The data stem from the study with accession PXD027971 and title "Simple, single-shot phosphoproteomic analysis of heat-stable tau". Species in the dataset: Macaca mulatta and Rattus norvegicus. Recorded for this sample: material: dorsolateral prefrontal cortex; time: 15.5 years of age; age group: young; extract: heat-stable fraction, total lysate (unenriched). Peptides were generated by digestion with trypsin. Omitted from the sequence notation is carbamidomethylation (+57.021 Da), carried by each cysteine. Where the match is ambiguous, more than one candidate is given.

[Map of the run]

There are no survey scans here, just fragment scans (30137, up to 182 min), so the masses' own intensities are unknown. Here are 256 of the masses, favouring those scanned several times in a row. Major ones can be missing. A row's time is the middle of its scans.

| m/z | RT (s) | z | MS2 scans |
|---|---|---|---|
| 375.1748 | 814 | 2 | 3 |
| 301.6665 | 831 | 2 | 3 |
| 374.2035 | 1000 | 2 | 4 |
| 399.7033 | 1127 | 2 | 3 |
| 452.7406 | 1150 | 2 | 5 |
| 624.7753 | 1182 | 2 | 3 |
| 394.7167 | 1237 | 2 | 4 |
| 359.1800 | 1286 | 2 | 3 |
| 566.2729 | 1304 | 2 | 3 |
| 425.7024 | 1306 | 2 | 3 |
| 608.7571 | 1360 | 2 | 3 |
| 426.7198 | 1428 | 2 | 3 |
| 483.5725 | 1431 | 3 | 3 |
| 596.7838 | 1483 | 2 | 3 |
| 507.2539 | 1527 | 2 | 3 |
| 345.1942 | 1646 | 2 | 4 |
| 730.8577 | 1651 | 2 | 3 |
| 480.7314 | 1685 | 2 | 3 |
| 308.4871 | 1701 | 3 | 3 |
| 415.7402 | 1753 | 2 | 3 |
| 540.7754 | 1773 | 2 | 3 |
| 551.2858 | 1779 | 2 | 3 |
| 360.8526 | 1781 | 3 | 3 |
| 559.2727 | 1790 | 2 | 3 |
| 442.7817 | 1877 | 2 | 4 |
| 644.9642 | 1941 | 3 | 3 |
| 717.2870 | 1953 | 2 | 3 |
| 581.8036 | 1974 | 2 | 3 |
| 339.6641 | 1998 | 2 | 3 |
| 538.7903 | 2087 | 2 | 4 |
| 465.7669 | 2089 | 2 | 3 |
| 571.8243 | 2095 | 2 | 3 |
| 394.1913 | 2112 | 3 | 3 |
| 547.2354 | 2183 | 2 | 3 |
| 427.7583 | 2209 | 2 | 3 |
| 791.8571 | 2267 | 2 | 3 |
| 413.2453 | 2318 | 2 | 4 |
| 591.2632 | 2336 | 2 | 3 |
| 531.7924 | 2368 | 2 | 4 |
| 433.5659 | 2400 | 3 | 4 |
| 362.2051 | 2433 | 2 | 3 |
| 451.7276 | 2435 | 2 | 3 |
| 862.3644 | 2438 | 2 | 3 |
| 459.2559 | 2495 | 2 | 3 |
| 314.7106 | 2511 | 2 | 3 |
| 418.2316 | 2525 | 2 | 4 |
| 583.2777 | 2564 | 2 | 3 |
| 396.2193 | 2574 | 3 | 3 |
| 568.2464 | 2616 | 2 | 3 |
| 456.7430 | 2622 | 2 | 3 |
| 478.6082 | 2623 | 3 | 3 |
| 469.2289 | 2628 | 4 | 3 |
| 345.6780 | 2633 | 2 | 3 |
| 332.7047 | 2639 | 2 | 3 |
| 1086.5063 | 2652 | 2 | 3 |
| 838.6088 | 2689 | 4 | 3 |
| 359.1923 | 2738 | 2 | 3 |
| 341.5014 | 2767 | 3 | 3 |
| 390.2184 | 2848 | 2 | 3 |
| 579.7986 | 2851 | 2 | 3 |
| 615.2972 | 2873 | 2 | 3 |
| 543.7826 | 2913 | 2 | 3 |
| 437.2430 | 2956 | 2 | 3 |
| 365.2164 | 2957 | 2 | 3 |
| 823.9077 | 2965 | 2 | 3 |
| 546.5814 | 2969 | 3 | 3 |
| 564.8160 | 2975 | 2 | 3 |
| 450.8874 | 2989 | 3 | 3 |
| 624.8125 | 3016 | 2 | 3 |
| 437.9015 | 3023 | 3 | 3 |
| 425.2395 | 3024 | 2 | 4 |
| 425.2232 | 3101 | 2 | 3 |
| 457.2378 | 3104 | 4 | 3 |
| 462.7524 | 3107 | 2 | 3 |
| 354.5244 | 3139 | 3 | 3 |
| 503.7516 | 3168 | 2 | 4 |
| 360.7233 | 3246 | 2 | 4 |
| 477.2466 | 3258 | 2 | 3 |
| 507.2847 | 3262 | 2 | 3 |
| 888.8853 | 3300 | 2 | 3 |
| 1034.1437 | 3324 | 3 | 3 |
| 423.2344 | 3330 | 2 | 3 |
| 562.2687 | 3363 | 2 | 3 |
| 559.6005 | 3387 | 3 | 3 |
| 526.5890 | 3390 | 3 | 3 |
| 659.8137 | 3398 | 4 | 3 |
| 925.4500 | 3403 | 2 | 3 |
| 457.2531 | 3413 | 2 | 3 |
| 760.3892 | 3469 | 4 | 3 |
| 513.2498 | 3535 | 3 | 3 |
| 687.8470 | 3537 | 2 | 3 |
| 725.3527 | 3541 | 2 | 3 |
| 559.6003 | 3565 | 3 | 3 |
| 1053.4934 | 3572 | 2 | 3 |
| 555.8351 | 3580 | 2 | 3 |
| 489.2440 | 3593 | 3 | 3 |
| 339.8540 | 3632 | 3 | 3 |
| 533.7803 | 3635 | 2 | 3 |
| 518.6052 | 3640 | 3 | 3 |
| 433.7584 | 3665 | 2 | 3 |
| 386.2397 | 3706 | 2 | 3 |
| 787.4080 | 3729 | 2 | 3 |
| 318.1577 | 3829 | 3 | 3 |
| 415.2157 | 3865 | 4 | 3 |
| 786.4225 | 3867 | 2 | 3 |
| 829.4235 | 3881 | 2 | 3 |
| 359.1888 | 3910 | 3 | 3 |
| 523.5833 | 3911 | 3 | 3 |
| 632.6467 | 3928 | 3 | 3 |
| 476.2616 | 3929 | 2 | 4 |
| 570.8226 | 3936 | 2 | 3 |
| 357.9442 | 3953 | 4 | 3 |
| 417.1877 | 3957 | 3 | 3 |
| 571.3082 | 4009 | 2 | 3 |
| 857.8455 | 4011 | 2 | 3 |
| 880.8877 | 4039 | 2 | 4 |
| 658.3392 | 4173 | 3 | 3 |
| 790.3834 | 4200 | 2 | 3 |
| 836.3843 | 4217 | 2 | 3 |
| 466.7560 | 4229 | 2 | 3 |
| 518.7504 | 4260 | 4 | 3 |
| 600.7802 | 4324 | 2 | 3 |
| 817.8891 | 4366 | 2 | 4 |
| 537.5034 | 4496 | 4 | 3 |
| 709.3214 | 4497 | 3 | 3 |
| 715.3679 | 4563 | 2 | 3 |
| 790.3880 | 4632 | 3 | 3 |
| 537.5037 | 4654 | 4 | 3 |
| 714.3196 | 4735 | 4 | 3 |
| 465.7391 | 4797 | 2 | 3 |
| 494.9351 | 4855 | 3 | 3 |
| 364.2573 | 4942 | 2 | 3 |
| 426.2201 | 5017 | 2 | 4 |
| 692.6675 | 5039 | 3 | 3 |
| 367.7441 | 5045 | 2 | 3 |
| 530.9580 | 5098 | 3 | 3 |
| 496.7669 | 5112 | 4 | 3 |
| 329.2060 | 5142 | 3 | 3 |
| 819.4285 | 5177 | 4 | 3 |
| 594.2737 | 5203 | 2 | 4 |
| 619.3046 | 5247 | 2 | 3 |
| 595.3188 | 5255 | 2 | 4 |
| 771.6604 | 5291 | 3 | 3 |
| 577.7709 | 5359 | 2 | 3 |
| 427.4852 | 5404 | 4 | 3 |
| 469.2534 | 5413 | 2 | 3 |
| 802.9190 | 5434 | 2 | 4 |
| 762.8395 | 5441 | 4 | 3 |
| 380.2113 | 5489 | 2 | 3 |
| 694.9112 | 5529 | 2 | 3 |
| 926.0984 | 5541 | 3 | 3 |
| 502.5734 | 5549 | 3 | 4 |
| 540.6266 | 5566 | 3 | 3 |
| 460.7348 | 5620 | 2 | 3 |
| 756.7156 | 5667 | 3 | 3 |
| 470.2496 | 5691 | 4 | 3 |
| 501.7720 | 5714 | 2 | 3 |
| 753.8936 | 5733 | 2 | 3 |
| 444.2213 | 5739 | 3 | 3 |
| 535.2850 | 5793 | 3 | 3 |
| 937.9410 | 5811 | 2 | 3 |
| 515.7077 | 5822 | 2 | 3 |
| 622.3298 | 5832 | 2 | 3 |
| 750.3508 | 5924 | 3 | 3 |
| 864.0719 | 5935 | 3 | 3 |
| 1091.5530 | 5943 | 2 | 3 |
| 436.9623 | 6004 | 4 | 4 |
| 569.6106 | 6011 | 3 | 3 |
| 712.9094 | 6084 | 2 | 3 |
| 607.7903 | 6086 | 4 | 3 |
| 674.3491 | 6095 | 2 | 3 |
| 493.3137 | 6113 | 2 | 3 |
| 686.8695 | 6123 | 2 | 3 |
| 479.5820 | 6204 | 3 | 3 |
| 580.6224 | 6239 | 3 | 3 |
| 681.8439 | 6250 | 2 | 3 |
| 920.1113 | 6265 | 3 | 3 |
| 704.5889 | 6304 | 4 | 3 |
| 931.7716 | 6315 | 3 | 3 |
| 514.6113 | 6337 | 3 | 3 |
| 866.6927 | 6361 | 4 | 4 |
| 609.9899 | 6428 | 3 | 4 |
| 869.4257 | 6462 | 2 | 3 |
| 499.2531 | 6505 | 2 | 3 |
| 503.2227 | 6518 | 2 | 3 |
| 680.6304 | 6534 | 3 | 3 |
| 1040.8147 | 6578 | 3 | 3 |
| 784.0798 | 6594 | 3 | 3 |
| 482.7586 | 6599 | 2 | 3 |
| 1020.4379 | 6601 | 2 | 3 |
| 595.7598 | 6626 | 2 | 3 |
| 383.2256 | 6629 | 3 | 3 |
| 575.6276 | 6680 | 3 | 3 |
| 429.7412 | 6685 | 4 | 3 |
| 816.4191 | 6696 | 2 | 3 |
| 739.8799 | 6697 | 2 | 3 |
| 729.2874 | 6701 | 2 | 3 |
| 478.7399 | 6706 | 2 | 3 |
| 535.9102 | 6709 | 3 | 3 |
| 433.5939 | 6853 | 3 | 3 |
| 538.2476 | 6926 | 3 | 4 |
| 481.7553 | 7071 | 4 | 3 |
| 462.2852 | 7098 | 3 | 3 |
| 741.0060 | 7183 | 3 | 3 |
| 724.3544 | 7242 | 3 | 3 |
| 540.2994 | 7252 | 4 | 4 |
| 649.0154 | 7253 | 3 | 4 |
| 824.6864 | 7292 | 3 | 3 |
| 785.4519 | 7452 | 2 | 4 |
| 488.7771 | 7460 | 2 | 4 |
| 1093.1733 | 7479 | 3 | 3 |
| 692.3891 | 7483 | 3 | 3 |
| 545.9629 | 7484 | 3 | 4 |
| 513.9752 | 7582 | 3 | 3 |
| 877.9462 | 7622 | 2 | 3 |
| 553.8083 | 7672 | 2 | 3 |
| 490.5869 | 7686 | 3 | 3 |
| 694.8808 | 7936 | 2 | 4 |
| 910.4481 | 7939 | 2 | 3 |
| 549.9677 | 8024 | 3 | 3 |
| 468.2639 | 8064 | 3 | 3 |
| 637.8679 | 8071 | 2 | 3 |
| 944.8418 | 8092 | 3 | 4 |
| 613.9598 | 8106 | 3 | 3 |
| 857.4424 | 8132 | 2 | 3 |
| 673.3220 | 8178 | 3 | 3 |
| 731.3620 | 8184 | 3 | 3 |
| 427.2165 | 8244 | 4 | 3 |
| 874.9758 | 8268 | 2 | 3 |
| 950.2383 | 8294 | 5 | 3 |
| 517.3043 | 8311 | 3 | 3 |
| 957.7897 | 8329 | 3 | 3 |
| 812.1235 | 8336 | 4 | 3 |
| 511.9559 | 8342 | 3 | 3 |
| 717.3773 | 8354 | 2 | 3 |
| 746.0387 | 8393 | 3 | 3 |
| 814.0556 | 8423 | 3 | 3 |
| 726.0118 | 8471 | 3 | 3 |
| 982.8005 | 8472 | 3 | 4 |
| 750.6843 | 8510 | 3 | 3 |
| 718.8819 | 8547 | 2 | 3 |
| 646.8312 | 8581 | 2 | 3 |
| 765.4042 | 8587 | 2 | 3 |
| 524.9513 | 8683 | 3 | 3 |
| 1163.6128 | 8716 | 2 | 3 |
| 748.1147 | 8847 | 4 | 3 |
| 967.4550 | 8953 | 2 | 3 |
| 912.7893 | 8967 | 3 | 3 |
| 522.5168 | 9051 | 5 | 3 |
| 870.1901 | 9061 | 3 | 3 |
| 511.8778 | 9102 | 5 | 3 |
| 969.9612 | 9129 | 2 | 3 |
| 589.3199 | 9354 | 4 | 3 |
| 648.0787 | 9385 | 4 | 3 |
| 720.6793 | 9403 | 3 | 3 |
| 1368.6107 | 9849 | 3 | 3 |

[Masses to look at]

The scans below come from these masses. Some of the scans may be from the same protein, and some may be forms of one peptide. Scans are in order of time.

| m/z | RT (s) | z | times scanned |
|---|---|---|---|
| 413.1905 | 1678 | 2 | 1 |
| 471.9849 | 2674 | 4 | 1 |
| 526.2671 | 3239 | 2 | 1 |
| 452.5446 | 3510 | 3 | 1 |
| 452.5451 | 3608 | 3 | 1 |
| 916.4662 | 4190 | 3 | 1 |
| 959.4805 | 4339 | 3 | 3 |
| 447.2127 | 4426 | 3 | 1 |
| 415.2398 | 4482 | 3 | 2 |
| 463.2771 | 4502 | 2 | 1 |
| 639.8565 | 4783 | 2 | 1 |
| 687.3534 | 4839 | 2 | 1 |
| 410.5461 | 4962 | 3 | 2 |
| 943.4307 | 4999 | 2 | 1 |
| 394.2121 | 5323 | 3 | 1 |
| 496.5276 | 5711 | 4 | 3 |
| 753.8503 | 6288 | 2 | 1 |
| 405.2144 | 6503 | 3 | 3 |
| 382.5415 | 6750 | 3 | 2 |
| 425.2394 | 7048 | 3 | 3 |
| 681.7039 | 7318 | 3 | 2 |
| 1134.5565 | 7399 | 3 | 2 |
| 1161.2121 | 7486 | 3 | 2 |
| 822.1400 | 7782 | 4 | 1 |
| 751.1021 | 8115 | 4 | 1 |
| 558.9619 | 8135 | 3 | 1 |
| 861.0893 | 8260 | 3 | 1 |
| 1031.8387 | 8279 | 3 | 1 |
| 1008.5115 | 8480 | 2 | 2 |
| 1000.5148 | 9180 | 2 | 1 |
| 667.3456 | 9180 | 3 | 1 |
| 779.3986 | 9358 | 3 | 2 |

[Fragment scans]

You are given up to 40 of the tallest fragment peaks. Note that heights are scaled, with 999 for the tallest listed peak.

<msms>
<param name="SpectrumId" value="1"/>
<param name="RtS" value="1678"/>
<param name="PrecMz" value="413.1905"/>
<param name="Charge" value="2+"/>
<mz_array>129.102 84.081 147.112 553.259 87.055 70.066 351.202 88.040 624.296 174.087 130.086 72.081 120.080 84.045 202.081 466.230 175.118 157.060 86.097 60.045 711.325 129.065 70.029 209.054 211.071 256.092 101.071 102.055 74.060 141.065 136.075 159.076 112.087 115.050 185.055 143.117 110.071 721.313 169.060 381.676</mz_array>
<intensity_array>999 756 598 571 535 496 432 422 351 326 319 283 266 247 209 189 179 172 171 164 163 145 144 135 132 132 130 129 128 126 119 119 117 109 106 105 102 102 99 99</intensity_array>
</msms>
Explained peaks:
- immonium S, 60.045
- immonium K-NH3, 84.081
- a1, 87.055
- immonium D, 88.040
- immonium F, 120.080
- y1-H2O, 129.102
- y1-NH3, 130.086
- int SA-H2O, 141.065
- y1, 147.112
- int SA, 159.076
- a2, 174.087
- b2-NH3, 185.055
- b2, 202.081
- b3-NH3, 256.092
- y3, 351.202
- y4, 466.230
- y5, 553.259
- y6, 624.296
- y7, 711.325
Top hit: NSASDGFK (prob. 99%)

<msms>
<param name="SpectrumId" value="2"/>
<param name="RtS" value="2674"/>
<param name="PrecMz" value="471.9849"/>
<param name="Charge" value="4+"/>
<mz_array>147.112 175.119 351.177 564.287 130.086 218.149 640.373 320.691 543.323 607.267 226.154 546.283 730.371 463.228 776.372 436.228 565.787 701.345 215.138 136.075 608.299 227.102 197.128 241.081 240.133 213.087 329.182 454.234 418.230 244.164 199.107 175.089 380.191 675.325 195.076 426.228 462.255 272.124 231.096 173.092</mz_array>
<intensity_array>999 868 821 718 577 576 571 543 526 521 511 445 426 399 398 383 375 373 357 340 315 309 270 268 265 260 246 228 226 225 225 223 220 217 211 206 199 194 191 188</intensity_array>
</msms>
Explained peaks:
- y1-NH3, 130.086
- y1, 147.112
- y2, 218.149
- a2, 231.096
- b2-H2O, 241.081
- int AAE, 272.124
- y3-H2O, 329.182
- y4, 418.230
- y6, 546.283
- y11^2, 565.787
- b6-H2O, 608.299
- y7, 675.325
- y8, 776.372
Top hit: EEAPKAEPEKTEGAAEAK (prob. 90%)

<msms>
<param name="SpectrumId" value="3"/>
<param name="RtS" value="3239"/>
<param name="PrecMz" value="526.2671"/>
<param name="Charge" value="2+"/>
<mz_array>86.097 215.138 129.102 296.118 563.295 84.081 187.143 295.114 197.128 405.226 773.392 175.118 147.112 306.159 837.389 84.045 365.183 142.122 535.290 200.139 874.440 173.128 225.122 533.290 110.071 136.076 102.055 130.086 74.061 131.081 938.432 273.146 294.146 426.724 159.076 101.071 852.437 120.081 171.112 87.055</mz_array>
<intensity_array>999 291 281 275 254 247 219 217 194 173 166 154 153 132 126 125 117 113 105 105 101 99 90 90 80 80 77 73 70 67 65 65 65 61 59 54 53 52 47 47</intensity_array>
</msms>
Explained peaks:
- immonium T, 74.061
- immonium K-NH3, 84.081
- immonium L/I, 86.097
- immonium N, 87.055
- y1-H2O, 129.102
- y1-NH3, 130.086
- int TG-CO, 131.081
- y1, 147.112
- int TG, 159.076
- int GL, 171.112
- a2, 187.143
- b2-H2O, 197.128
- b2, 215.138
- y2, 294.146
- y3, 365.183
- y5, 535.290
- y8-CH4SO, 773.392
- y8, 837.389
- y9-CH4SO, 874.440
- y9, 938.432
Top hit: ITGNMGLAM(ox)K (prob. 99%)

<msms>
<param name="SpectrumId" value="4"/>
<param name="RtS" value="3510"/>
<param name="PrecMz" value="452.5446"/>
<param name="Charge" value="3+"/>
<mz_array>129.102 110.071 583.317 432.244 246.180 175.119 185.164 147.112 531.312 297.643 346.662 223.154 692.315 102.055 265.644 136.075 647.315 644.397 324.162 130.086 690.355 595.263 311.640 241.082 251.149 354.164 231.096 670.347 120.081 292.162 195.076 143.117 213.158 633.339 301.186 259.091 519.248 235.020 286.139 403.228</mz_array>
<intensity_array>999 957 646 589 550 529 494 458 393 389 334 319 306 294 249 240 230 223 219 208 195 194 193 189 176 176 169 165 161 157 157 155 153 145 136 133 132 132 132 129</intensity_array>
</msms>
Explained peaks:
- immonium E, 102.055
- immonium H, 110.071
- y1, 175.119
- a2, 223.154
- b2, 251.149
- y5-CH4SO^2, 292.162
- b5^2, 311.640
- y5^2, 324.162
- y3, 403.228
- y5-CH4SO, 583.317
- y5, 647.315
- y6-CH4SO, 670.347
Top hit: HIM(ox)SHSPM(ox)VER (prob. 99%)

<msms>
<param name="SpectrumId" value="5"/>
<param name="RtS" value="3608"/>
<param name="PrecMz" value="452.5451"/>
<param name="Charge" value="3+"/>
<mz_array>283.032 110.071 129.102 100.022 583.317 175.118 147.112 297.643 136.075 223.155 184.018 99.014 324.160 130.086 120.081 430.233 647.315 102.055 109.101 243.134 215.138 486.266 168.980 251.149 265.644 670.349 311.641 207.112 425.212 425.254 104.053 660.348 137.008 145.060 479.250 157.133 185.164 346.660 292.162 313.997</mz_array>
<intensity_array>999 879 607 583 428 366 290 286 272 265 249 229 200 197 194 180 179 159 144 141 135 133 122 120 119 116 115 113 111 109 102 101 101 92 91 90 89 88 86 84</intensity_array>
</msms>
Same precursor as scan 4, but 2 min later. Recurring here: scan 4's b2, b5^2, y1, y5 and y5^2.
Explained peaks:
- immonium E, 102.055
- immonium M, 104.053
- immonium H, 110.071
- y1, 175.118
- a2, 223.155
- b2, 251.149
- y5-CH4SO^2, 292.162
- b5^2, 311.641
- y5^2, 324.160
- y4-CH4SO, 486.266
- y5-CH4SO, 583.317
- y5, 647.315
- y6-CH4SO, 670.349
Top hit: HIM(ox)SHSPM(ox)VER (prob. 90%)

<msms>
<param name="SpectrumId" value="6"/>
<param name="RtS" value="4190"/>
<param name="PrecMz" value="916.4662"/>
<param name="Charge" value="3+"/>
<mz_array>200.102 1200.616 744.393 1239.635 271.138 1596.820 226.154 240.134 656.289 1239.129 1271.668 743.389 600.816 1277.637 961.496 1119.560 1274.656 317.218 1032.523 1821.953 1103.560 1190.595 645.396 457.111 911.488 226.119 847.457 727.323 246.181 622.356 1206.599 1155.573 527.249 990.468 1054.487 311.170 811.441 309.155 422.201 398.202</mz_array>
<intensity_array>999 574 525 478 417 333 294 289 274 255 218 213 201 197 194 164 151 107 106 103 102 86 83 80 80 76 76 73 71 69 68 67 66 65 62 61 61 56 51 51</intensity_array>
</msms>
Explained peaks:
- b2, 200.102
- int PK, 226.154
- int APA, 240.134
- y2, 246.181
- b3, 271.138
- int APAA, 311.170
- y3, 317.218
- int PAASA, 398.202
- b5-NH3, 422.201
- int PAASAE, 527.249
- y12^2, 600.816
- int PKPVEA, 622.356
- y6, 645.396
- y7-NH3, 743.389
- y8, 847.457
- y18^2, 911.488
- y9, 961.496
- y10, 1032.523
- y11, 1103.560
- y22^2, 1119.560
- y24^2, 1190.595
- y12, 1200.616
- y25^2, 1239.129
- y25^2 13C, 1239.635
- y13, 1271.668
- y26^2, 1274.656
- y16, 1596.820
- y18, 1821.953
Top hit: AQAPAASAEEPKPVEAPAANSDQTVAVK (prob. 99%)

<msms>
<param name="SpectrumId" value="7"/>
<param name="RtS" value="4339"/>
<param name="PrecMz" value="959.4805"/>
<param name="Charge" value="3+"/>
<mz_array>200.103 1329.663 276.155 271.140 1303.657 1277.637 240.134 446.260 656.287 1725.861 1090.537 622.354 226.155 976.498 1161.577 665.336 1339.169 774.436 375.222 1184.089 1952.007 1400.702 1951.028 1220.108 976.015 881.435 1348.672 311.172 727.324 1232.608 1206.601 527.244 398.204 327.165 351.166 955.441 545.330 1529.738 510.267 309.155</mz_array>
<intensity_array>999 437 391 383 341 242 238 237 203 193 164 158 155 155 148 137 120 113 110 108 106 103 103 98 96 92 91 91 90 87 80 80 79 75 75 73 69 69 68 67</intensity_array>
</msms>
Against scan 6, this peptide measures about 129.04 Da heavier. The peaks in common include scan 6's b2 and b3. Shifted by that mass: scan 6's y2 to 375.222 (y3 here), y3 to 446.260 (y4 here), y6 to 774.436 (y7 here), y8 to 976.498 (y9 here), y9 to 1090.537 (y10 here).
Explained peaks:
- b2, 200.103
- int PK, 226.155
- int APA, 240.134
- b3, 271.140
- y2, 276.155
- int APAA, 311.172
- int PAAS, 327.165
- b4-NH3, 351.166
- y3, 375.222
- int PAASA, 398.204
- y4, 446.260
- b6, 510.267
- int PAASAE, 527.244
- y5, 545.330
- int PKPVEA, 622.354
- y13^2, 665.336
- y7, 774.436
- y19^2, 976.015
- y9, 976.498
- y10, 1090.537
- y11, 1161.577
- y23^2, 1184.089
- y12, 1232.608
- y26^2, 1303.657
- y13, 1329.663
- y27^2, 1339.169
- y14, 1400.702
- y15, 1529.738
- y17, 1725.861
- y19, 1951.028
Top hit: AQAPAASAEEPKPVEAPAANSDQTVAVKE (prob. 99%)

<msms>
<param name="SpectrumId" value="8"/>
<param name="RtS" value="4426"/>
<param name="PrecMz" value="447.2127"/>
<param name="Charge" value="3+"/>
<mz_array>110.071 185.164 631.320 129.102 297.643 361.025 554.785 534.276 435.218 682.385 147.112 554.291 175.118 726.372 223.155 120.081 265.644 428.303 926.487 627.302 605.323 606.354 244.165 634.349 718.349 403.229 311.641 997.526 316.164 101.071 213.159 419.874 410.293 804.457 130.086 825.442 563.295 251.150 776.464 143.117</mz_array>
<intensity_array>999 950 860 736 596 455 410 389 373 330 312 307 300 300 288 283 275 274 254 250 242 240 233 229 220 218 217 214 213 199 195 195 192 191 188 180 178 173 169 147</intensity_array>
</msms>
Compared with scan 4, this peptide measures about 16.00 Da lighter. The peaks in common include scan 4's b2, b5^2, y1 and y3. Shifted by that mass, divided by the ion's charge: scan 4's y5 to 631.320, y5^2 to 316.164.
Explained peaks:
- immonium H, 110.071
- y1, 175.118
- a2, 223.155
- b2, 251.150
- b5^2, 311.641
- y5^2, 316.164
- y3, 403.229
- y5, 631.320
- y6, 718.349
Top hit: HIM(ox)SHSPMVER (prob. 99%)

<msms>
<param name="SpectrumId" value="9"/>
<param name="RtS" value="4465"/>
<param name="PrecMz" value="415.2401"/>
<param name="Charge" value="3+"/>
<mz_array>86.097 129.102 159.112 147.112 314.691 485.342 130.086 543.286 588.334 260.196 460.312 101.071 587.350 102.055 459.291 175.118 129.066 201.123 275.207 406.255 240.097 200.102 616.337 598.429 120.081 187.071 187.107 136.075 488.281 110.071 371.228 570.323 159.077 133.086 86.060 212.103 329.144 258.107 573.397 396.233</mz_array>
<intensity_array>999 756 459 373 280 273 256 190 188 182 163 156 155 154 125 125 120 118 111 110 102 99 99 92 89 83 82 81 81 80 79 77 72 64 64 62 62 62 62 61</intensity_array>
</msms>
Explained peaks:
- immonium L/I, 86.097
- immonium Q, 101.071
- immonium E, 102.055
- y1-H2O, 129.102
- y1-NH3, 130.086
- y1, 147.112
- y2, 260.196
- int EAQ, 329.144
- y3-NH3, 371.228
- b3-H2O, 396.233
- y4, 459.291
- b4, 543.286
- y5-H2O, 570.323
- y5, 588.334
Top hit: RKEEIEAQIK (prob. 90%)

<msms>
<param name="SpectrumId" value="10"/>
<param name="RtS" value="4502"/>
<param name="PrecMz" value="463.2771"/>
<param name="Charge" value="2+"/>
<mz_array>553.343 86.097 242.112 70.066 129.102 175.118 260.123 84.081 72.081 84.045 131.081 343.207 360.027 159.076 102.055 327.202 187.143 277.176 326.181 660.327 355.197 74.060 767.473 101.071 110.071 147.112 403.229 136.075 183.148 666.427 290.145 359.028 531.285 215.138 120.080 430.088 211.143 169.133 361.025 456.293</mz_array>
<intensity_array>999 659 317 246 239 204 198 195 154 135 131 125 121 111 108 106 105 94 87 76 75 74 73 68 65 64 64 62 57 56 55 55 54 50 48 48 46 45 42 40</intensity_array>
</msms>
Explained peaks:
- immonium P, 70.066
- immonium T, 74.060
- immonium L/I, 86.097
- a2, 131.081
- b2, 159.076
- y1, 175.118
- int LP-CO, 183.148
- int TL-CO, 187.143
- int LP, 211.143
- int TL, 215.138
- b3-H2O, 242.112
- b3, 260.123
- y5^2, 277.176
- y3-NH3, 326.181
- y3, 343.207
- b4-H2O, 355.197
- y4, 456.293
- y5, 553.343
- y6, 666.427
- y7, 767.473
Top hit: SATLPLPAR (prob. 99%)

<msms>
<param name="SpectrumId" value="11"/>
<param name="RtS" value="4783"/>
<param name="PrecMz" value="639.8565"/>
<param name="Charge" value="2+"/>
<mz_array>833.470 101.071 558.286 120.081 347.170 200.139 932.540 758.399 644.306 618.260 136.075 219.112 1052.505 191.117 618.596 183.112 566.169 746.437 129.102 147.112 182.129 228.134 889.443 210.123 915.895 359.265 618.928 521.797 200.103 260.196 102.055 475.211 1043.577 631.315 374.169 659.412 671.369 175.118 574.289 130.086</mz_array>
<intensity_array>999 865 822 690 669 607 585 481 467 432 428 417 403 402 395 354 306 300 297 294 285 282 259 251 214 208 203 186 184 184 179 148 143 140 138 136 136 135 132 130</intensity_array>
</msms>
Explained peaks:
- immonium Q, 101.071
- immonium F, 120.081
- y1-H2O, 129.102
- y1-NH3, 130.086
- y1, 147.112
- a2, 191.117
- b2, 219.112
- y2, 260.196
- b3, 347.170
- y3, 359.265
- y10-H2O^2, 521.797
- y6, 659.412
- y7, 746.437
- y8, 833.470
- y9, 932.540
- y10-NH3, 1043.577
Top hit: FAQVSSSNVVLK (prob. 99%)
Apparently also in the isolation window: QVYMSLPQGEK/2 at m/z 640.32, with b2 228.134, y5 558.286, y6 671.369, y7 758.399, y8 889.443, y9 1052.505

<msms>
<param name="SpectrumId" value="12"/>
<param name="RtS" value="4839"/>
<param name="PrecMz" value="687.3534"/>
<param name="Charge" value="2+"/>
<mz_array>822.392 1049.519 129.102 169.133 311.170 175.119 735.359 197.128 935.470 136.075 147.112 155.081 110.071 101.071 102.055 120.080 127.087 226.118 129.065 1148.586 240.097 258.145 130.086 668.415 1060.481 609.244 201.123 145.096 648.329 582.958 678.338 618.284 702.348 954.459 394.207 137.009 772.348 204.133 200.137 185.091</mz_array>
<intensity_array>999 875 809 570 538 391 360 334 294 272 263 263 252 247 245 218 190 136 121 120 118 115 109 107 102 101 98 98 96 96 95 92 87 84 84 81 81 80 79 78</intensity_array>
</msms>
Explained peaks:
- a2, 101.071
- b2, 129.065
- y1, 175.119
- b3, 226.118
- int PVN, 311.170
- y6, 648.329
- y7, 735.359
- y8, 822.392
- y9, 935.470
- y10, 1049.519
- y11, 1148.586
Top hit: GAPVNISSSDLTGR (prob. 99%)

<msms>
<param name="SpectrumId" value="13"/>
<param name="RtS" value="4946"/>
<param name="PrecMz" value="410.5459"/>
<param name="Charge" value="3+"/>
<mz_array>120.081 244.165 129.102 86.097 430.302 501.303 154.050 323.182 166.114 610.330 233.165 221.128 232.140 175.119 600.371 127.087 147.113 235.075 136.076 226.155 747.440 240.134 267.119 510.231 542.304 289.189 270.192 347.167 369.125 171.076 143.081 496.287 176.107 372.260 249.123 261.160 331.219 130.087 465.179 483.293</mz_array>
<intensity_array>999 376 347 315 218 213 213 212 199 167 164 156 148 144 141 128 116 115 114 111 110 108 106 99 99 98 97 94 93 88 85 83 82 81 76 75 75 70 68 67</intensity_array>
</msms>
Explained peaks:
- immonium F, 120.081
- y1-H2O, 129.102
- y1-NH3, 130.087
- y1, 147.113
- b2-CH4SO, 171.076
- y2-H2O, 226.155
- b2, 235.075
- y2, 244.165
- y3, 372.260
- b4-H2O, 465.179
- y4-H2O, 483.293
- y4, 501.303
- y5, 600.371
- y6, 747.440
Top hit: SM(ox)FTFVEKPK (prob. 99%)

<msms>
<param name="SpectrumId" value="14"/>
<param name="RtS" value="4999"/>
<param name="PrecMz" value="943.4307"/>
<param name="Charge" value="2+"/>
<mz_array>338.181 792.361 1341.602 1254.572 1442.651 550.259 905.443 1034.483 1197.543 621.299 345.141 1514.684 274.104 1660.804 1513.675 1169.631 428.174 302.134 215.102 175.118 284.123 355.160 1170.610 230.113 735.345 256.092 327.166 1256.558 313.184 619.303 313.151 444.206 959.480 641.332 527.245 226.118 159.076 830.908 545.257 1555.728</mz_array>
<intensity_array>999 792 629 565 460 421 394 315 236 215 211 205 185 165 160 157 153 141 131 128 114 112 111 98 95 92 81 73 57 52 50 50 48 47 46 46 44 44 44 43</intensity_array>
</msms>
Explained peaks:
- int SA, 159.076
- y1, 175.118
- b2, 215.102
- int SAA, 230.113
- int DSA-H2O, 256.092
- int DSA, 274.104
- b3-H2O, 284.123
- b3, 302.134
- y2, 338.181
- int DSAA, 345.141
- b4-H2O, 355.160
- b5, 444.206
- b6-H2O, 527.245
- b6, 545.257
- y4, 550.259
- y5, 621.299
- y6, 735.345
- y7, 792.361
- y8, 905.443
- y9, 1034.483
- y10, 1197.543
- y11, 1254.572
- y12, 1341.602
- y13, 1442.651
- y14, 1513.675
- y14 13C, 1514.684
Top hit: VDSAATSGYEIGNAPDYR (prob. 99%)

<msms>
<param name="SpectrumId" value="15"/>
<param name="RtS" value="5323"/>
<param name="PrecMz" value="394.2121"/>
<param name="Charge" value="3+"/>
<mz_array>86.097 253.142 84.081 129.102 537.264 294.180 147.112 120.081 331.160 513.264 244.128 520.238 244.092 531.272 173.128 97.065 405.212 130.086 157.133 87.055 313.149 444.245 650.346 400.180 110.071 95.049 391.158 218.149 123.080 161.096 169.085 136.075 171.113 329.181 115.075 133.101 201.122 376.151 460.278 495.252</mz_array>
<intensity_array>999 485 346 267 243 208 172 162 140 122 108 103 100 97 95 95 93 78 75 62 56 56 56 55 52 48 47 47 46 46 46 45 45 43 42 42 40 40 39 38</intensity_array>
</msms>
Explained peaks:
- immonium K-NH3, 84.081
- immonium L/I, 86.097
- immonium N, 87.055
- immonium F, 120.081
- y1-H2O, 129.102
- y1-NH3, 130.086
- y1, 147.112
- int SL-CO, 173.128
- int SL, 201.122
- int NE, 244.092
- b2, 244.128
- y2, 294.180
- b3-H2O, 313.149
- b3, 331.160
- int NEF, 391.158
- y3-H2O, 405.212
- b4, 444.245
- b5-H2O, 513.264
- y4-NH3, 520.238
- b5, 531.272
- y4, 537.264
- y5, 650.346
Top hit: KDSLSINEFK (prob. 99%)

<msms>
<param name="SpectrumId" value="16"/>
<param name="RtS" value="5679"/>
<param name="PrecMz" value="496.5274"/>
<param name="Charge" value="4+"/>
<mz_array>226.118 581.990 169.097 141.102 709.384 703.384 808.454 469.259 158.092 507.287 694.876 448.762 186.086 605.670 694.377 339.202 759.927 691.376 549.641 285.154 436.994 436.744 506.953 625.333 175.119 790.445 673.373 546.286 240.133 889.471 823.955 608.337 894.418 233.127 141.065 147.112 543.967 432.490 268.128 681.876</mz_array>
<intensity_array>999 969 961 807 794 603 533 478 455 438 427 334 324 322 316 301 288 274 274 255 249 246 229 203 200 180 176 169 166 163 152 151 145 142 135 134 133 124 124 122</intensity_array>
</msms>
Explained peaks:
- a2, 141.102
- y1-NH3, 158.092
- b2, 169.097
- y1, 175.119
- int PQ, 226.118
- b3, 240.133
- int PQL, 339.202
- y15^4, 436.744
- y15^4 13C, 436.994
- y7^2, 448.762
- y12^3, 469.259
- y13^3, 506.953
- int PAPQL, 507.287
- y9-NH3^2, 546.286
- y14^3, 549.641
- y15^3, 581.990
- y16^3, 605.670
- y12-H2O^2, 694.377
- y12-NH3^2, 694.876
- y12^2, 703.384
- y13^2, 759.927
- y14^2, 823.955
Top hit: APAPQLPSIPDRSPRPQR (prob. 90%)

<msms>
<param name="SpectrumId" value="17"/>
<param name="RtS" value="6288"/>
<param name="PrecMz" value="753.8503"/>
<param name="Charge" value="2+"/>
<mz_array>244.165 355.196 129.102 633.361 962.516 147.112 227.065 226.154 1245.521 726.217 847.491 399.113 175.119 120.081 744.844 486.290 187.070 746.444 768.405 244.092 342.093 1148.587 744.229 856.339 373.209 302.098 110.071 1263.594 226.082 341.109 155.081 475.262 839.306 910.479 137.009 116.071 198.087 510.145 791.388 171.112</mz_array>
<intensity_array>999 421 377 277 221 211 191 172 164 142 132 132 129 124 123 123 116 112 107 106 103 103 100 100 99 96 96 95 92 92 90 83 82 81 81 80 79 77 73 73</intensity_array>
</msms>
Explained peaks:
- immonium F, 120.081
- y1-H2O, 129.102
- y1, 147.112
- int GE, 187.070
- b2-H2O, 226.082
- y2-H2O, 226.154
- b2-NH3, 227.065
- b2, 244.092
- y2, 244.165
- int DGE, 302.098
- b3-H2O, 341.109
- b3-NH3, 342.093
- y3-H2O, 355.196
- y3, 373.209
- b4-NH3, 399.113
- y4, 486.290
- y5, 633.361
- b7-NH3, 744.229
- precursor-H2O^2, 744.844
- y6, 746.444
- y7, 847.491
- b8-H2O, 856.339
- y8, 962.516
- y10, 1148.587
- b11-H2O, 1245.521
- y11, 1263.594
Top hit: QDDGEDTLFLEPK (prob. 99%)

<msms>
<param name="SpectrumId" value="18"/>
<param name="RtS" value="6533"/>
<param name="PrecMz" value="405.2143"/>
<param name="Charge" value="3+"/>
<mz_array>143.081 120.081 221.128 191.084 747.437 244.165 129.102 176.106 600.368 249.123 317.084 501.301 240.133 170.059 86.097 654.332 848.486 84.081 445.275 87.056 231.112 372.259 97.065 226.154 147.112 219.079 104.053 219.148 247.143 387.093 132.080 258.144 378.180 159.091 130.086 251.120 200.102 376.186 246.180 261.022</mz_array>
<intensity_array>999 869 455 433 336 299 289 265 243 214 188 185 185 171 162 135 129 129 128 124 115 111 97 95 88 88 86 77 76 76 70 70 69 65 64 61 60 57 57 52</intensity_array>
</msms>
Against scan 13, this peptide measures about 15.99 Da lighter. Shared peaks include that scan's y1, y2, y3, y4, y5 and y6. Shifted by that mass: scan 13's b2 to 219.079.
Explained peaks:
- immonium K-NH3, 84.081
- immonium M, 104.053
- immonium F, 120.081
- y1-H2O, 129.102
- y1-NH3, 130.086
- y1, 147.112
- a2, 191.084
- b2, 219.079
- y2-H2O, 226.154
- y2, 244.165
- y3, 372.259
- int FVE, 376.186
- y4, 501.301
- y5, 600.368
- y6, 747.437
- y7, 848.486
Top hit: SMFTFVEKPK (prob. 99%)

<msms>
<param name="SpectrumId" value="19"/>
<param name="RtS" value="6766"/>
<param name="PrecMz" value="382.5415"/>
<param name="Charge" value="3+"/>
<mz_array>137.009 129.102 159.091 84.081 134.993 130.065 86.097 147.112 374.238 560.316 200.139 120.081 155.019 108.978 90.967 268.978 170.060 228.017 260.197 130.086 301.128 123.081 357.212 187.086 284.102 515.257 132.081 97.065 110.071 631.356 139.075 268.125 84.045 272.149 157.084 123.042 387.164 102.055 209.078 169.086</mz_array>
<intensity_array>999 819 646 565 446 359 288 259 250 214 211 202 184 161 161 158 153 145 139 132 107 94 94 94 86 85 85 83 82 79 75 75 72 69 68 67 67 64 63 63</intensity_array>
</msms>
Explained peaks:
- immonium E-H2O, 84.045
- immonium K-NH3, 84.081
- immonium L/I, 86.097
- immonium E, 102.055
- y1-H2O, 129.102
- y1-NH3, 130.086
- y1, 147.112
- immonium W, 159.091
- b2, 200.139
- y2, 260.197
- y4-NH3^2, 272.149
- y3-NH3, 357.212
- y3, 374.238
- int WEA, 387.164
- b4, 515.257
- y4, 560.316
- y5, 631.356
Top hit: AKWEAWNLK (prob. 99%)

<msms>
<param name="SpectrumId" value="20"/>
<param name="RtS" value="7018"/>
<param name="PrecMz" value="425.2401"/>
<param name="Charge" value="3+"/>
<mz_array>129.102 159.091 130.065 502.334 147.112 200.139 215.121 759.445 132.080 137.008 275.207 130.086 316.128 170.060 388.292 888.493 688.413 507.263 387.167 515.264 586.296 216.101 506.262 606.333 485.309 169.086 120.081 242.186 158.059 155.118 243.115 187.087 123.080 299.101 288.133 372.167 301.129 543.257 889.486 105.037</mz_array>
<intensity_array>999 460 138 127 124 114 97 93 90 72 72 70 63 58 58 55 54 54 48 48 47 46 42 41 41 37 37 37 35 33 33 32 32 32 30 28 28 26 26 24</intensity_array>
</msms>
Against scan 19, the neutral mass is about 128.10 Da heavier. Shared peaks include that scan's b2, b4 and y1. Shifted by that mass: that scan's y2 to 388.292 (y3 here), y3 to 502.334 (y4 here), y4 to 688.413 (y5 here), y5 to 759.445 (y6 here).
Explained peaks:
- y1-H2O, 129.102
- y1-NH3, 130.086
- y1, 147.112
- immonium W, 159.091
- b2, 200.139
- y2, 275.207
- int AWN, 372.167
- int WEA, 387.167
- y3, 388.292
- y4-NH3, 485.309
- y4, 502.334
- b4, 515.264
- b5, 586.296
- y5, 688.413
- y6, 759.445
- y7, 888.493
Top hit: AKWEAWNLKK (prob. 99%)

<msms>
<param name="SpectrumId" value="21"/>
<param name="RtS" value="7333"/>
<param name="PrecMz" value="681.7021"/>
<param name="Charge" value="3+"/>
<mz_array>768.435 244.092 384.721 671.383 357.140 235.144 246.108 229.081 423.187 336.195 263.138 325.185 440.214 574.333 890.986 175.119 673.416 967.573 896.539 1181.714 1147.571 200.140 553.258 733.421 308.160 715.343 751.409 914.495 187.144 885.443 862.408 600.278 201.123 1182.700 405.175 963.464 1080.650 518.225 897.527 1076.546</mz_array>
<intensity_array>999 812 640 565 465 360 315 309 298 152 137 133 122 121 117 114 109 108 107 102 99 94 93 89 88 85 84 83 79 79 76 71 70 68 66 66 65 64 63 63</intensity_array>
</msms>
Explained peaks:
- y1, 175.119
- int AK, 200.140
- a2, 235.144
- b2, 263.138
- y6^2, 336.195
- y7^2, 384.721
- y5, 574.333
- y6, 671.383
- b6, 715.343
- y13^2, 733.421
- y7-NH3, 751.409
- y7, 768.435
- b7, 862.408
- y16^2, 890.986
- y8, 896.539
- b8, 963.464
- y9, 967.573
- b9, 1076.546
- y10, 1080.650
- b10, 1147.571
- y11, 1181.714
Top hit: VYSEVHFTLAKPPSVVNR (prob. 90%)

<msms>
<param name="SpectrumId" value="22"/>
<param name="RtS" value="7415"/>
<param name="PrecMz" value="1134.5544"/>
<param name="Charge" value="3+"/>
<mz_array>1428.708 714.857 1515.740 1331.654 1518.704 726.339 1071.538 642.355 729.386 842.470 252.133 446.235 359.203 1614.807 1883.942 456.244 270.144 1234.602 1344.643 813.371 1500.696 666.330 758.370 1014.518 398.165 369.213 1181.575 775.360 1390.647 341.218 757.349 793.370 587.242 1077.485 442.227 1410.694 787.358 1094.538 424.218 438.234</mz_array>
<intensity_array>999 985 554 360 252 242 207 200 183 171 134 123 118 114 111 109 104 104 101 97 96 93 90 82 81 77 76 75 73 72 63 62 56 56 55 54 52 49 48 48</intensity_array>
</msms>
Explained peaks:
- int PTA-H2O, 252.133
- int PTA, 270.144
- y3, 359.203
- int PTAV, 369.213
- int PGQD, 398.165
- b5-H2O, 424.218
- b5, 442.227
- y4, 446.235
- int PTAVS, 456.244
- int PPYGGD, 587.242
- y6, 642.355
- y13^2, 666.330
- y14^2, 714.857
- y7, 729.386
- y15^2, 758.370
- b8-H2O, 775.360
- b8, 793.370
- y8, 842.470
- y10, 1014.518
- y11, 1071.538
- y12, 1234.602
- y13, 1331.654
- b14, 1390.647
- y14-H2O, 1410.694
- y14, 1428.708
- b15-H2O, 1500.696
- y15, 1515.740
- b15, 1518.704
- y16, 1614.807
- y19, 1883.942
Top hit: SSPGLYTSPGQDSLQPTAVSPPYGGDISPVSPSR (prob. 90%)

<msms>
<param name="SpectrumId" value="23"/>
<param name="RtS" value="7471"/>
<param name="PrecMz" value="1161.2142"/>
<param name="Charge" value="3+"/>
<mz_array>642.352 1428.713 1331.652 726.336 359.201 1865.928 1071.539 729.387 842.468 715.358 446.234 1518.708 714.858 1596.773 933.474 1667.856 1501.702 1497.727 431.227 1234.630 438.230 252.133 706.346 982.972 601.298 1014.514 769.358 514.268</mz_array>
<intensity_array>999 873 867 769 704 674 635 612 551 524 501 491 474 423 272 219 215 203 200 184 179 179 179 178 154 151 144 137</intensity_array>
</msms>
Against scan 22, the neutral mass is about 79.98 Da heavier. Shared peaks include that scan's y6, y7, y8, y10, y11, y13, y14 and y14^2.
Explained peaks:
- y3, 359.201
- int PGLY, 431.227
- y4, 446.234
- y6, 642.352
- b7, 706.346
- y14^2, 714.858
- y14^2 13C, 715.358
- y7, 729.387
- y8, 842.468
- y19-H3PO4^2, 933.474
- y10, 1014.514
- y11, 1071.539
- y13, 1331.652
- y14, 1428.713
- y15-H3PO4, 1497.727
- b15-NH3, 1501.702
- b15, 1518.708
- y16-H3PO4, 1596.773
- y17-H3PO4, 1667.856
- y19-H3PO4, 1865.928
Top hit: SSPGLYTSPGQDSLQPTAVS(ph)PPYGGDISPVSPSR (prob. 90%)

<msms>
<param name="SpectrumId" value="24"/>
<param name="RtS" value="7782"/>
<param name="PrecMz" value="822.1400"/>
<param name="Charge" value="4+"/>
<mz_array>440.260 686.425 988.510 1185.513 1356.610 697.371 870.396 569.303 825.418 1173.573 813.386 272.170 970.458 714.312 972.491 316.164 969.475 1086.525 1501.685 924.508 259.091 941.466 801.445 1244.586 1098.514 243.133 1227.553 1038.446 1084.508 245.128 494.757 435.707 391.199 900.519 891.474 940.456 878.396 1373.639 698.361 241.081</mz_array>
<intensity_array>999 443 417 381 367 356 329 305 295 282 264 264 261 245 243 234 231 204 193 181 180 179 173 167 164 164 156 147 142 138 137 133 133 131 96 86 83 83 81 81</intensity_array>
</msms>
Explained peaks:
- int EE-H2O, 241.081
- int PF, 245.128
- int EE, 259.091
- y2, 272.170
- int PFA, 316.164
- b8^2, 435.707
- y4, 440.260
- y5, 569.303
- y6, 697.371
- b6, 714.312
- b7, 813.386
- y7, 825.418
- b8, 870.396
- b9, 969.475
- y8, 972.491
- y9, 1086.525
- b10, 1098.514
- y10, 1173.573
- b11, 1227.553
- y11, 1244.586
- b12, 1356.610
- y12, 1373.639
- y14, 1501.685
Top hit: QRDQGEVGVEEEPFALGAEASNFQQEPAPR (prob. 95%)

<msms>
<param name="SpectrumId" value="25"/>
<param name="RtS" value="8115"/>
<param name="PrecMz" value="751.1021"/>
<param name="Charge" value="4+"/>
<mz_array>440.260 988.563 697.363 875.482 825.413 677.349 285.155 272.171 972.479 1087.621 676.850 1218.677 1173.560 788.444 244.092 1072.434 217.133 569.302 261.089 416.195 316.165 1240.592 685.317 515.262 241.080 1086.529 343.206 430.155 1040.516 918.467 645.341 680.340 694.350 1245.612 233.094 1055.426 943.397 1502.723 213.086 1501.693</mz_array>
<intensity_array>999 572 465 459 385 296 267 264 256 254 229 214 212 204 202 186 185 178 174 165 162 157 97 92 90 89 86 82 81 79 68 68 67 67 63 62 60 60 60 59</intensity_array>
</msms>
Against scan 24, this peptide measures about 284.15 Da lighter. Shared peaks include that scan's y4, y5, y6, y7, y8, y9, y10 and y14. Shifted by that mass: scan 24's b6 to 430.155 (b4 here), b9 to 685.317 (b7 here), b11 to 943.397 (b9 here), b12 to 1072.434 (b10 here).
Explained peaks:
- b2, 244.092
- y2, 272.171
- y5^2, 285.155
- int PFA, 316.165
- y3, 343.206
- b4, 430.155
- y4, 440.260
- y5, 569.302
- y6-NH3, 680.340
- b7, 685.317
- y6, 697.363
- y7, 825.413
- b9, 943.397
- y8, 972.479
- b10, 1072.434
- y9, 1086.529
- y10, 1173.560
- y14, 1501.693
Top hit: DQGEVGVEEEPFALGAEASNFQQEPAPR (prob. 99%)
Apparently also in the isolation window: VGQMVLSGVDTVLGK/2 at m/z 751.92, with b4 416.195, b5 515.262, y8 788.444, y9 875.482, y10 988.563, y12 1218.677

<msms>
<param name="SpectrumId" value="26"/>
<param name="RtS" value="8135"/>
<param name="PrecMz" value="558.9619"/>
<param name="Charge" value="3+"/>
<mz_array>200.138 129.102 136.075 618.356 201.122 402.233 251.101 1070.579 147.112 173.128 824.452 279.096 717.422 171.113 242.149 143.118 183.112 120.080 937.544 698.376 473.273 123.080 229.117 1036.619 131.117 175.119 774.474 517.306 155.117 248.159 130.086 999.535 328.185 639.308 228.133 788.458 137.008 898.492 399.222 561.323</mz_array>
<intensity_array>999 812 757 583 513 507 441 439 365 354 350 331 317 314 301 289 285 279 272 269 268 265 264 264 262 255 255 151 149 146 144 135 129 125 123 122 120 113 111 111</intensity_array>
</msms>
Explained peaks:
- y1-H2O, 129.102
- y1-NH3, 130.086
- immonium Y, 136.075
- y1, 147.112
- a2, 200.138
- b2, 228.133
- y2, 248.159
- y5, 561.323
- y6, 698.376
- y8, 898.492
- y9, 999.535
- y10, 1070.579
Top hit: NLDYVATSIHEAITK (prob. 99%)

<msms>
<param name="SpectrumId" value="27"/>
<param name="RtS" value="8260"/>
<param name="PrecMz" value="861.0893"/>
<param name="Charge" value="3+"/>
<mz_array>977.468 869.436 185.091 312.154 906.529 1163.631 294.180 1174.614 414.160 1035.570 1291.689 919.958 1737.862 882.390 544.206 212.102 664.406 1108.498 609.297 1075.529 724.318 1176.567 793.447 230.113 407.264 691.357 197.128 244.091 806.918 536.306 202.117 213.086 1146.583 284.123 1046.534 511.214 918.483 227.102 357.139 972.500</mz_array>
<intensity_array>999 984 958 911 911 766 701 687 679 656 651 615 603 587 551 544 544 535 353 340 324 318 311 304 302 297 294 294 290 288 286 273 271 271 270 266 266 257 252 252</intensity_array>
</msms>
Explained peaks: -
Top hit: unassigned
Seems to contain ions of: QTSGGPVDTGPEYQQELEKELFK/3 at m/z 860.75, with b2 230.113, y2 294.180, y3 407.264, y4 536.306, y5 664.406, y6 793.447, y7 906.529, y8 1035.570, y9 1163.631, y10 1291.689, y14 1737.862

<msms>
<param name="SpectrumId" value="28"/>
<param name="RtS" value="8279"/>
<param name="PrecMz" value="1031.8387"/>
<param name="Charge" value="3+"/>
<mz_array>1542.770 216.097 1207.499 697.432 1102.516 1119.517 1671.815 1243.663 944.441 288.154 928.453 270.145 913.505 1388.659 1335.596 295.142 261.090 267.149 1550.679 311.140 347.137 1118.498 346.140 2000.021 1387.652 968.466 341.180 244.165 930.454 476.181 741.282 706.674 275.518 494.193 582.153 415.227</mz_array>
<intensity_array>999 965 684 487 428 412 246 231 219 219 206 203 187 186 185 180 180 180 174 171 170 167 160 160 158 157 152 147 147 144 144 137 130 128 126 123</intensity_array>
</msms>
Explained peaks:
- b2, 216.097
- int SIS-H2O, 270.145
- int SIS, 288.154
- b3, 347.137
- b4, 476.181
- y6, 697.432
- y8, 913.505
- y12, 1243.663
- y15, 1542.770
- y16, 1671.815
Top hit: SQMEFSISALSIQEPSN(deam)GTTASEPRPLSK (prob. 85%)

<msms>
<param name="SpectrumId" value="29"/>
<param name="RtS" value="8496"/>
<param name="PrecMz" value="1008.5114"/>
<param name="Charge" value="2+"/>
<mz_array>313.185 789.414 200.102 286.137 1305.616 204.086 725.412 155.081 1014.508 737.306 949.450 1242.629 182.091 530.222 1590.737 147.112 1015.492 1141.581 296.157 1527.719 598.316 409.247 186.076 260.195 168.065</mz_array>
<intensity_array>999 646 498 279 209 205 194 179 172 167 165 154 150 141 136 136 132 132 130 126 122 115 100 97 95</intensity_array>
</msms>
Explained peaks:
- y1, 147.112
- int PG, 155.081
- b2-H2O, 182.091
- b2, 200.102
- y2, 260.195
- int IGD, 286.137
- b3-NH3, 296.157
- b3, 313.185
- b4-NH3, 409.247
- int PGM(ox)LD, 530.222
- b6, 598.316
- y7-CH4SO, 725.412
- y7, 789.414
- y8, 949.450
- y11, 1305.616
- y14, 1590.737
Top hit: QAIIGDINIECPGM(ox)LDLK (prob. 99%)

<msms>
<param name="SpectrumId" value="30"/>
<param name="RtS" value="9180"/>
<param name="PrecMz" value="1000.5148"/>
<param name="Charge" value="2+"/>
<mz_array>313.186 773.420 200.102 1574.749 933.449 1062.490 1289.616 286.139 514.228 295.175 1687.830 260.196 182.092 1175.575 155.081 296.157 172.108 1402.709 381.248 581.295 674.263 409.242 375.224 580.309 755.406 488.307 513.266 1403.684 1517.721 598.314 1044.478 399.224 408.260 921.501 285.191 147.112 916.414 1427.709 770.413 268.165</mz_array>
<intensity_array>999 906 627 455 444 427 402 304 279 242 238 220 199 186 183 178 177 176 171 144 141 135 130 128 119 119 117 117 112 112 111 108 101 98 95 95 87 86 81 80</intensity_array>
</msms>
Compared with scan 29, this peptide measures about 15.99 Da lighter. Shared peaks include scan 29's b2, b3, b6, y1 and y2. Moved by the same mass: that scan's y7 to 773.420, y8 to 933.449, y11 to 1289.616, y14 to 1574.749.
Explained peaks:
- y1, 147.112
- int PG, 155.081
- a2, 172.108
- b2-H2O, 182.092
- b2, 200.102
- y2, 260.196
- a3, 285.191
- int IGD, 286.139
- b3-H2O, 295.175
- b3-NH3, 296.157
- b3, 313.186
- y3, 375.224
- int IIGD, 399.224
- b4-H2O, 408.260
- b4-NH3, 409.242
- y4, 488.307
- int PGMLD, 514.228
- b6-H2O, 580.309
- b6-NH3, 581.295
- b6, 598.314
- y7-H2O, 755.406
- y7, 773.420
- y8-NH3, 916.414
- b9-NH3, 921.501
- y8, 933.449
- y9-H2O, 1044.478
- y9, 1062.490
- y10, 1175.575
- y11, 1289.616
- y12, 1402.709
- y13, 1517.721
- y14, 1574.749
- y15, 1687.830
Top hit: QAIIGDINIECPGMLDLK (prob. 99%)

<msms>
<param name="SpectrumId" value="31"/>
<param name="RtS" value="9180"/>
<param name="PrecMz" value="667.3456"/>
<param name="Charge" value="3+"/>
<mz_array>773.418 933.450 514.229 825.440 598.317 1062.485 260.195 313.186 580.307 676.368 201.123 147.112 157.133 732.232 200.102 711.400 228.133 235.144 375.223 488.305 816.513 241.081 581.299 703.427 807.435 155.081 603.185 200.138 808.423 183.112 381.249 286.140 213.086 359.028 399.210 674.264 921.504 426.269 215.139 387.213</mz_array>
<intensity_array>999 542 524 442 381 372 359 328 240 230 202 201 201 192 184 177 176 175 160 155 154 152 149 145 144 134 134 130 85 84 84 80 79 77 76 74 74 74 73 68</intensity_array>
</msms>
Same neutral mass as scan 30, at another charge and at about the same time. Recurring here: that scan's b6, y1, y2, y3, y4, y7, y8 and y9.
Explained peaks:
- y1, 147.112
- int PG, 155.081
- b2, 200.102
- int IN-CO, 200.138
- int IN, 228.133
- y2, 260.195
- int IGD, 286.140
- b3, 313.186
- y3, 375.223
- y7^2, 387.213
- b4, 426.269
- y4, 488.305
- int PGMLD, 514.229
- b6-H2O, 580.307
- b6, 598.317
- y6, 676.368
- b7, 711.400
- y7, 773.418
- b8-H2O, 807.435
- b8-NH3, 808.423
- b8, 825.440
- b9-NH3, 921.504
- y8, 933.450
- y9, 1062.485
Top hit: QAIIGDINIECPGMLDLK (prob. 99%)

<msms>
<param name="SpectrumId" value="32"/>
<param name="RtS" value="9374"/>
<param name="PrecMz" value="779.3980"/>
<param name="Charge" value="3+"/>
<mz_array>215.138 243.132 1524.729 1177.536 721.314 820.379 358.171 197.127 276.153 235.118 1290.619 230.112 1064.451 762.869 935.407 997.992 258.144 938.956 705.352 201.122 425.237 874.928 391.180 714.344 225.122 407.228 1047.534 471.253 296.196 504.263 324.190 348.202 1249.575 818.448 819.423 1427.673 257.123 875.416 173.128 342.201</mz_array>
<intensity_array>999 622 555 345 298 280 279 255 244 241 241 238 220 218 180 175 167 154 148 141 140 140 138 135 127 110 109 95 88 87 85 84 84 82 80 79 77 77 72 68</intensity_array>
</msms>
Explained peaks:
- int VT-CO, 173.128
- int VT, 201.122
- a2, 215.138
- b2-H2O, 225.122
- int TQ, 230.112
- int PH, 235.118
- b2, 243.132
- int QQ, 257.123
- y2-H2O, 258.144
- y2, 276.153
- b3-H2O, 324.190
- b3, 342.201
- int LPH, 348.202
- int TQQ, 358.171
- y3, 391.180
- b4-H2O, 425.237
- int TQQL, 471.253
- y4, 504.263
- int PHLLED, 705.352
- y12^2, 714.344
- y6, 721.314
- y13^2, 762.869
- y7, 820.379
- y15-NH3^2, 874.928
- y8, 935.407
- y16-NH3^2, 938.956
- y17^2, 997.992
- y18^2, 1047.534
- y9, 1064.451
- y10, 1177.536
- y11, 1290.619
- y12, 1427.673
- y13, 1524.729
Top hit: ELVTQQLPHLLEDVGCLDEK (prob. 99%)

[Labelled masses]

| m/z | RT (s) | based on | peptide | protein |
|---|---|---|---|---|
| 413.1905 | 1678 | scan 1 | NSASDGFK | SCP2 |
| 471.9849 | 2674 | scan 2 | EEAPKAEPEKTEGAAEAK | BASP1 |
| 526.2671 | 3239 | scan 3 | ITGNMGLAM(ox)K | SCP2 |
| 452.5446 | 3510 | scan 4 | HIM(ox)SHSPM(ox)VER | NDST1 |
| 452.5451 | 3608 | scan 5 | HIM(ox)SHSPM(ox)VER | NDST1 |
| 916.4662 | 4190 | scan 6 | AQAPAASAEEPKPVEAPAANSDQTVAVK | BASP1 |
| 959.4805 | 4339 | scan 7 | AQAPAASAEEPKPVEAPAANSDQTVAVKE | BASP1 |
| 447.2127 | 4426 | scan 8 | HIM(ox)SHSPMVER | NDST1 |
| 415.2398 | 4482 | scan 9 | RKEEIEAQIK | PSMD9 |
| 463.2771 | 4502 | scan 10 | SATLPLPAR | SORBS1 |
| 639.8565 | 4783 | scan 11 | FAQVSSSNVVLK | C1H1orf198 |
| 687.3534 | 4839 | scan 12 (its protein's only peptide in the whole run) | GAPVNISSSDLTGR | CSNK1D (rests on one peptide) |
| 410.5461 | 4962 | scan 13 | SM(ox)FTFVEKPK | NDST1 |
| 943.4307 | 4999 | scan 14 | VDSAATSGYEIGNAPDYR | ACP1 |
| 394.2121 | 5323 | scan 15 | KDSLSINEFK | S100A13 |
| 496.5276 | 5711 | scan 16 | APAPQLPSIPDRSPRPQR | NDST1 |
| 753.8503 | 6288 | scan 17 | QDDGEDTLFLEPK | C1H1orf198 |
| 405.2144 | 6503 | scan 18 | SMFTFVEKPK | NDST1 |
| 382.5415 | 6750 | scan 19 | AKWEAWNLK | ACBD7 |
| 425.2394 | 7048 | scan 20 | AKWEAWNLKK | ACBD7 |
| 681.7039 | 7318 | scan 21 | VYSEVHFTLAKPPSVVNR | NDST1 |
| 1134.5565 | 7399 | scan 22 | SSPGLYTSPGQDSLQPTAVSPPYGGDISPVSPSR | NDST1 |
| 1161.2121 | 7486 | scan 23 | SSPGLYTSPGQDSLQPTAVS(ph)PPYGGDISPVSPSR | NDST1 |
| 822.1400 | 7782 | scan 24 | QRDQGEVGVEEEPFALGAEASNFQQEPAPR | NDST1 |
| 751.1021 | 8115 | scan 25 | DQGEVGVEEEPFALGAEASNFQQEPAPR | NDST1 |
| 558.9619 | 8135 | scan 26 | NLDYVATSIHEAITK | Aspartate aminotransferase, cytoplasmic (G7N0W0) |
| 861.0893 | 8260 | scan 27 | unassigned | - |
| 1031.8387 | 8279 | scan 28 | SQMEFSISALSIQEPSN(deam)GTTASEPRPLSK | C1H1orf198 |
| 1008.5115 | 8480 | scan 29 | QAIIGDINIECPGM(ox)LDLK | ACBD7 |
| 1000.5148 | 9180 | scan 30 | QAIIGDINIECPGMLDLK | ACBD7 |
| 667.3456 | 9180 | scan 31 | QAIIGDINIECPGMLDLK | ACBD7 |
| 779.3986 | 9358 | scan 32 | ELVTQQLPHLLEDVGCLDEK | S100A13 |

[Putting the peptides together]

- Scans 1 and 3: 2 peptides of Sterol carrier protein 2 (SCP2, G7MH13). These scans cover residues 425-432 and 525-534 of its 547 residues.
- Scans 2, 6 and 7: 3 peptides of Brain abundant membrane attached signal protein 1 (BASP1, H9ERL9). These scans cover residues 80-97 and 199-227 of its 227 residues.
- Scans 4, 5, 8, 13, 16, 18, 21, 22, 23, 24 and 25: 7 peptides of N-deacetylase and N-sulfotransferase 1 (NDST1, F6PL92). These scans cover residues 465-482, 513-541, 623-632, 652-681 and 863-896 of its 1141 residues.
- Scans 11, 17 and 28: 3 peptides of Chromosome 1 C1orf198 homolog (C1H1orf198, F6TLD1). These scans cover residues 129-157 and 294-318 of its 369 residues.
- Scans 15 and 32: 2 peptides of Protein S100-A13 (S100A13, G7MDR8). These scans cover residues 30-59 of its 98 residues.
- Scans 19, 20, 29, 30 and 31: 3 peptides of Acyl-CoA-binding domain-containing protein 7 (ACBD7, A0A1D5QHH2). These scans cover residues 35-52 and 55-64 of its 88 residues.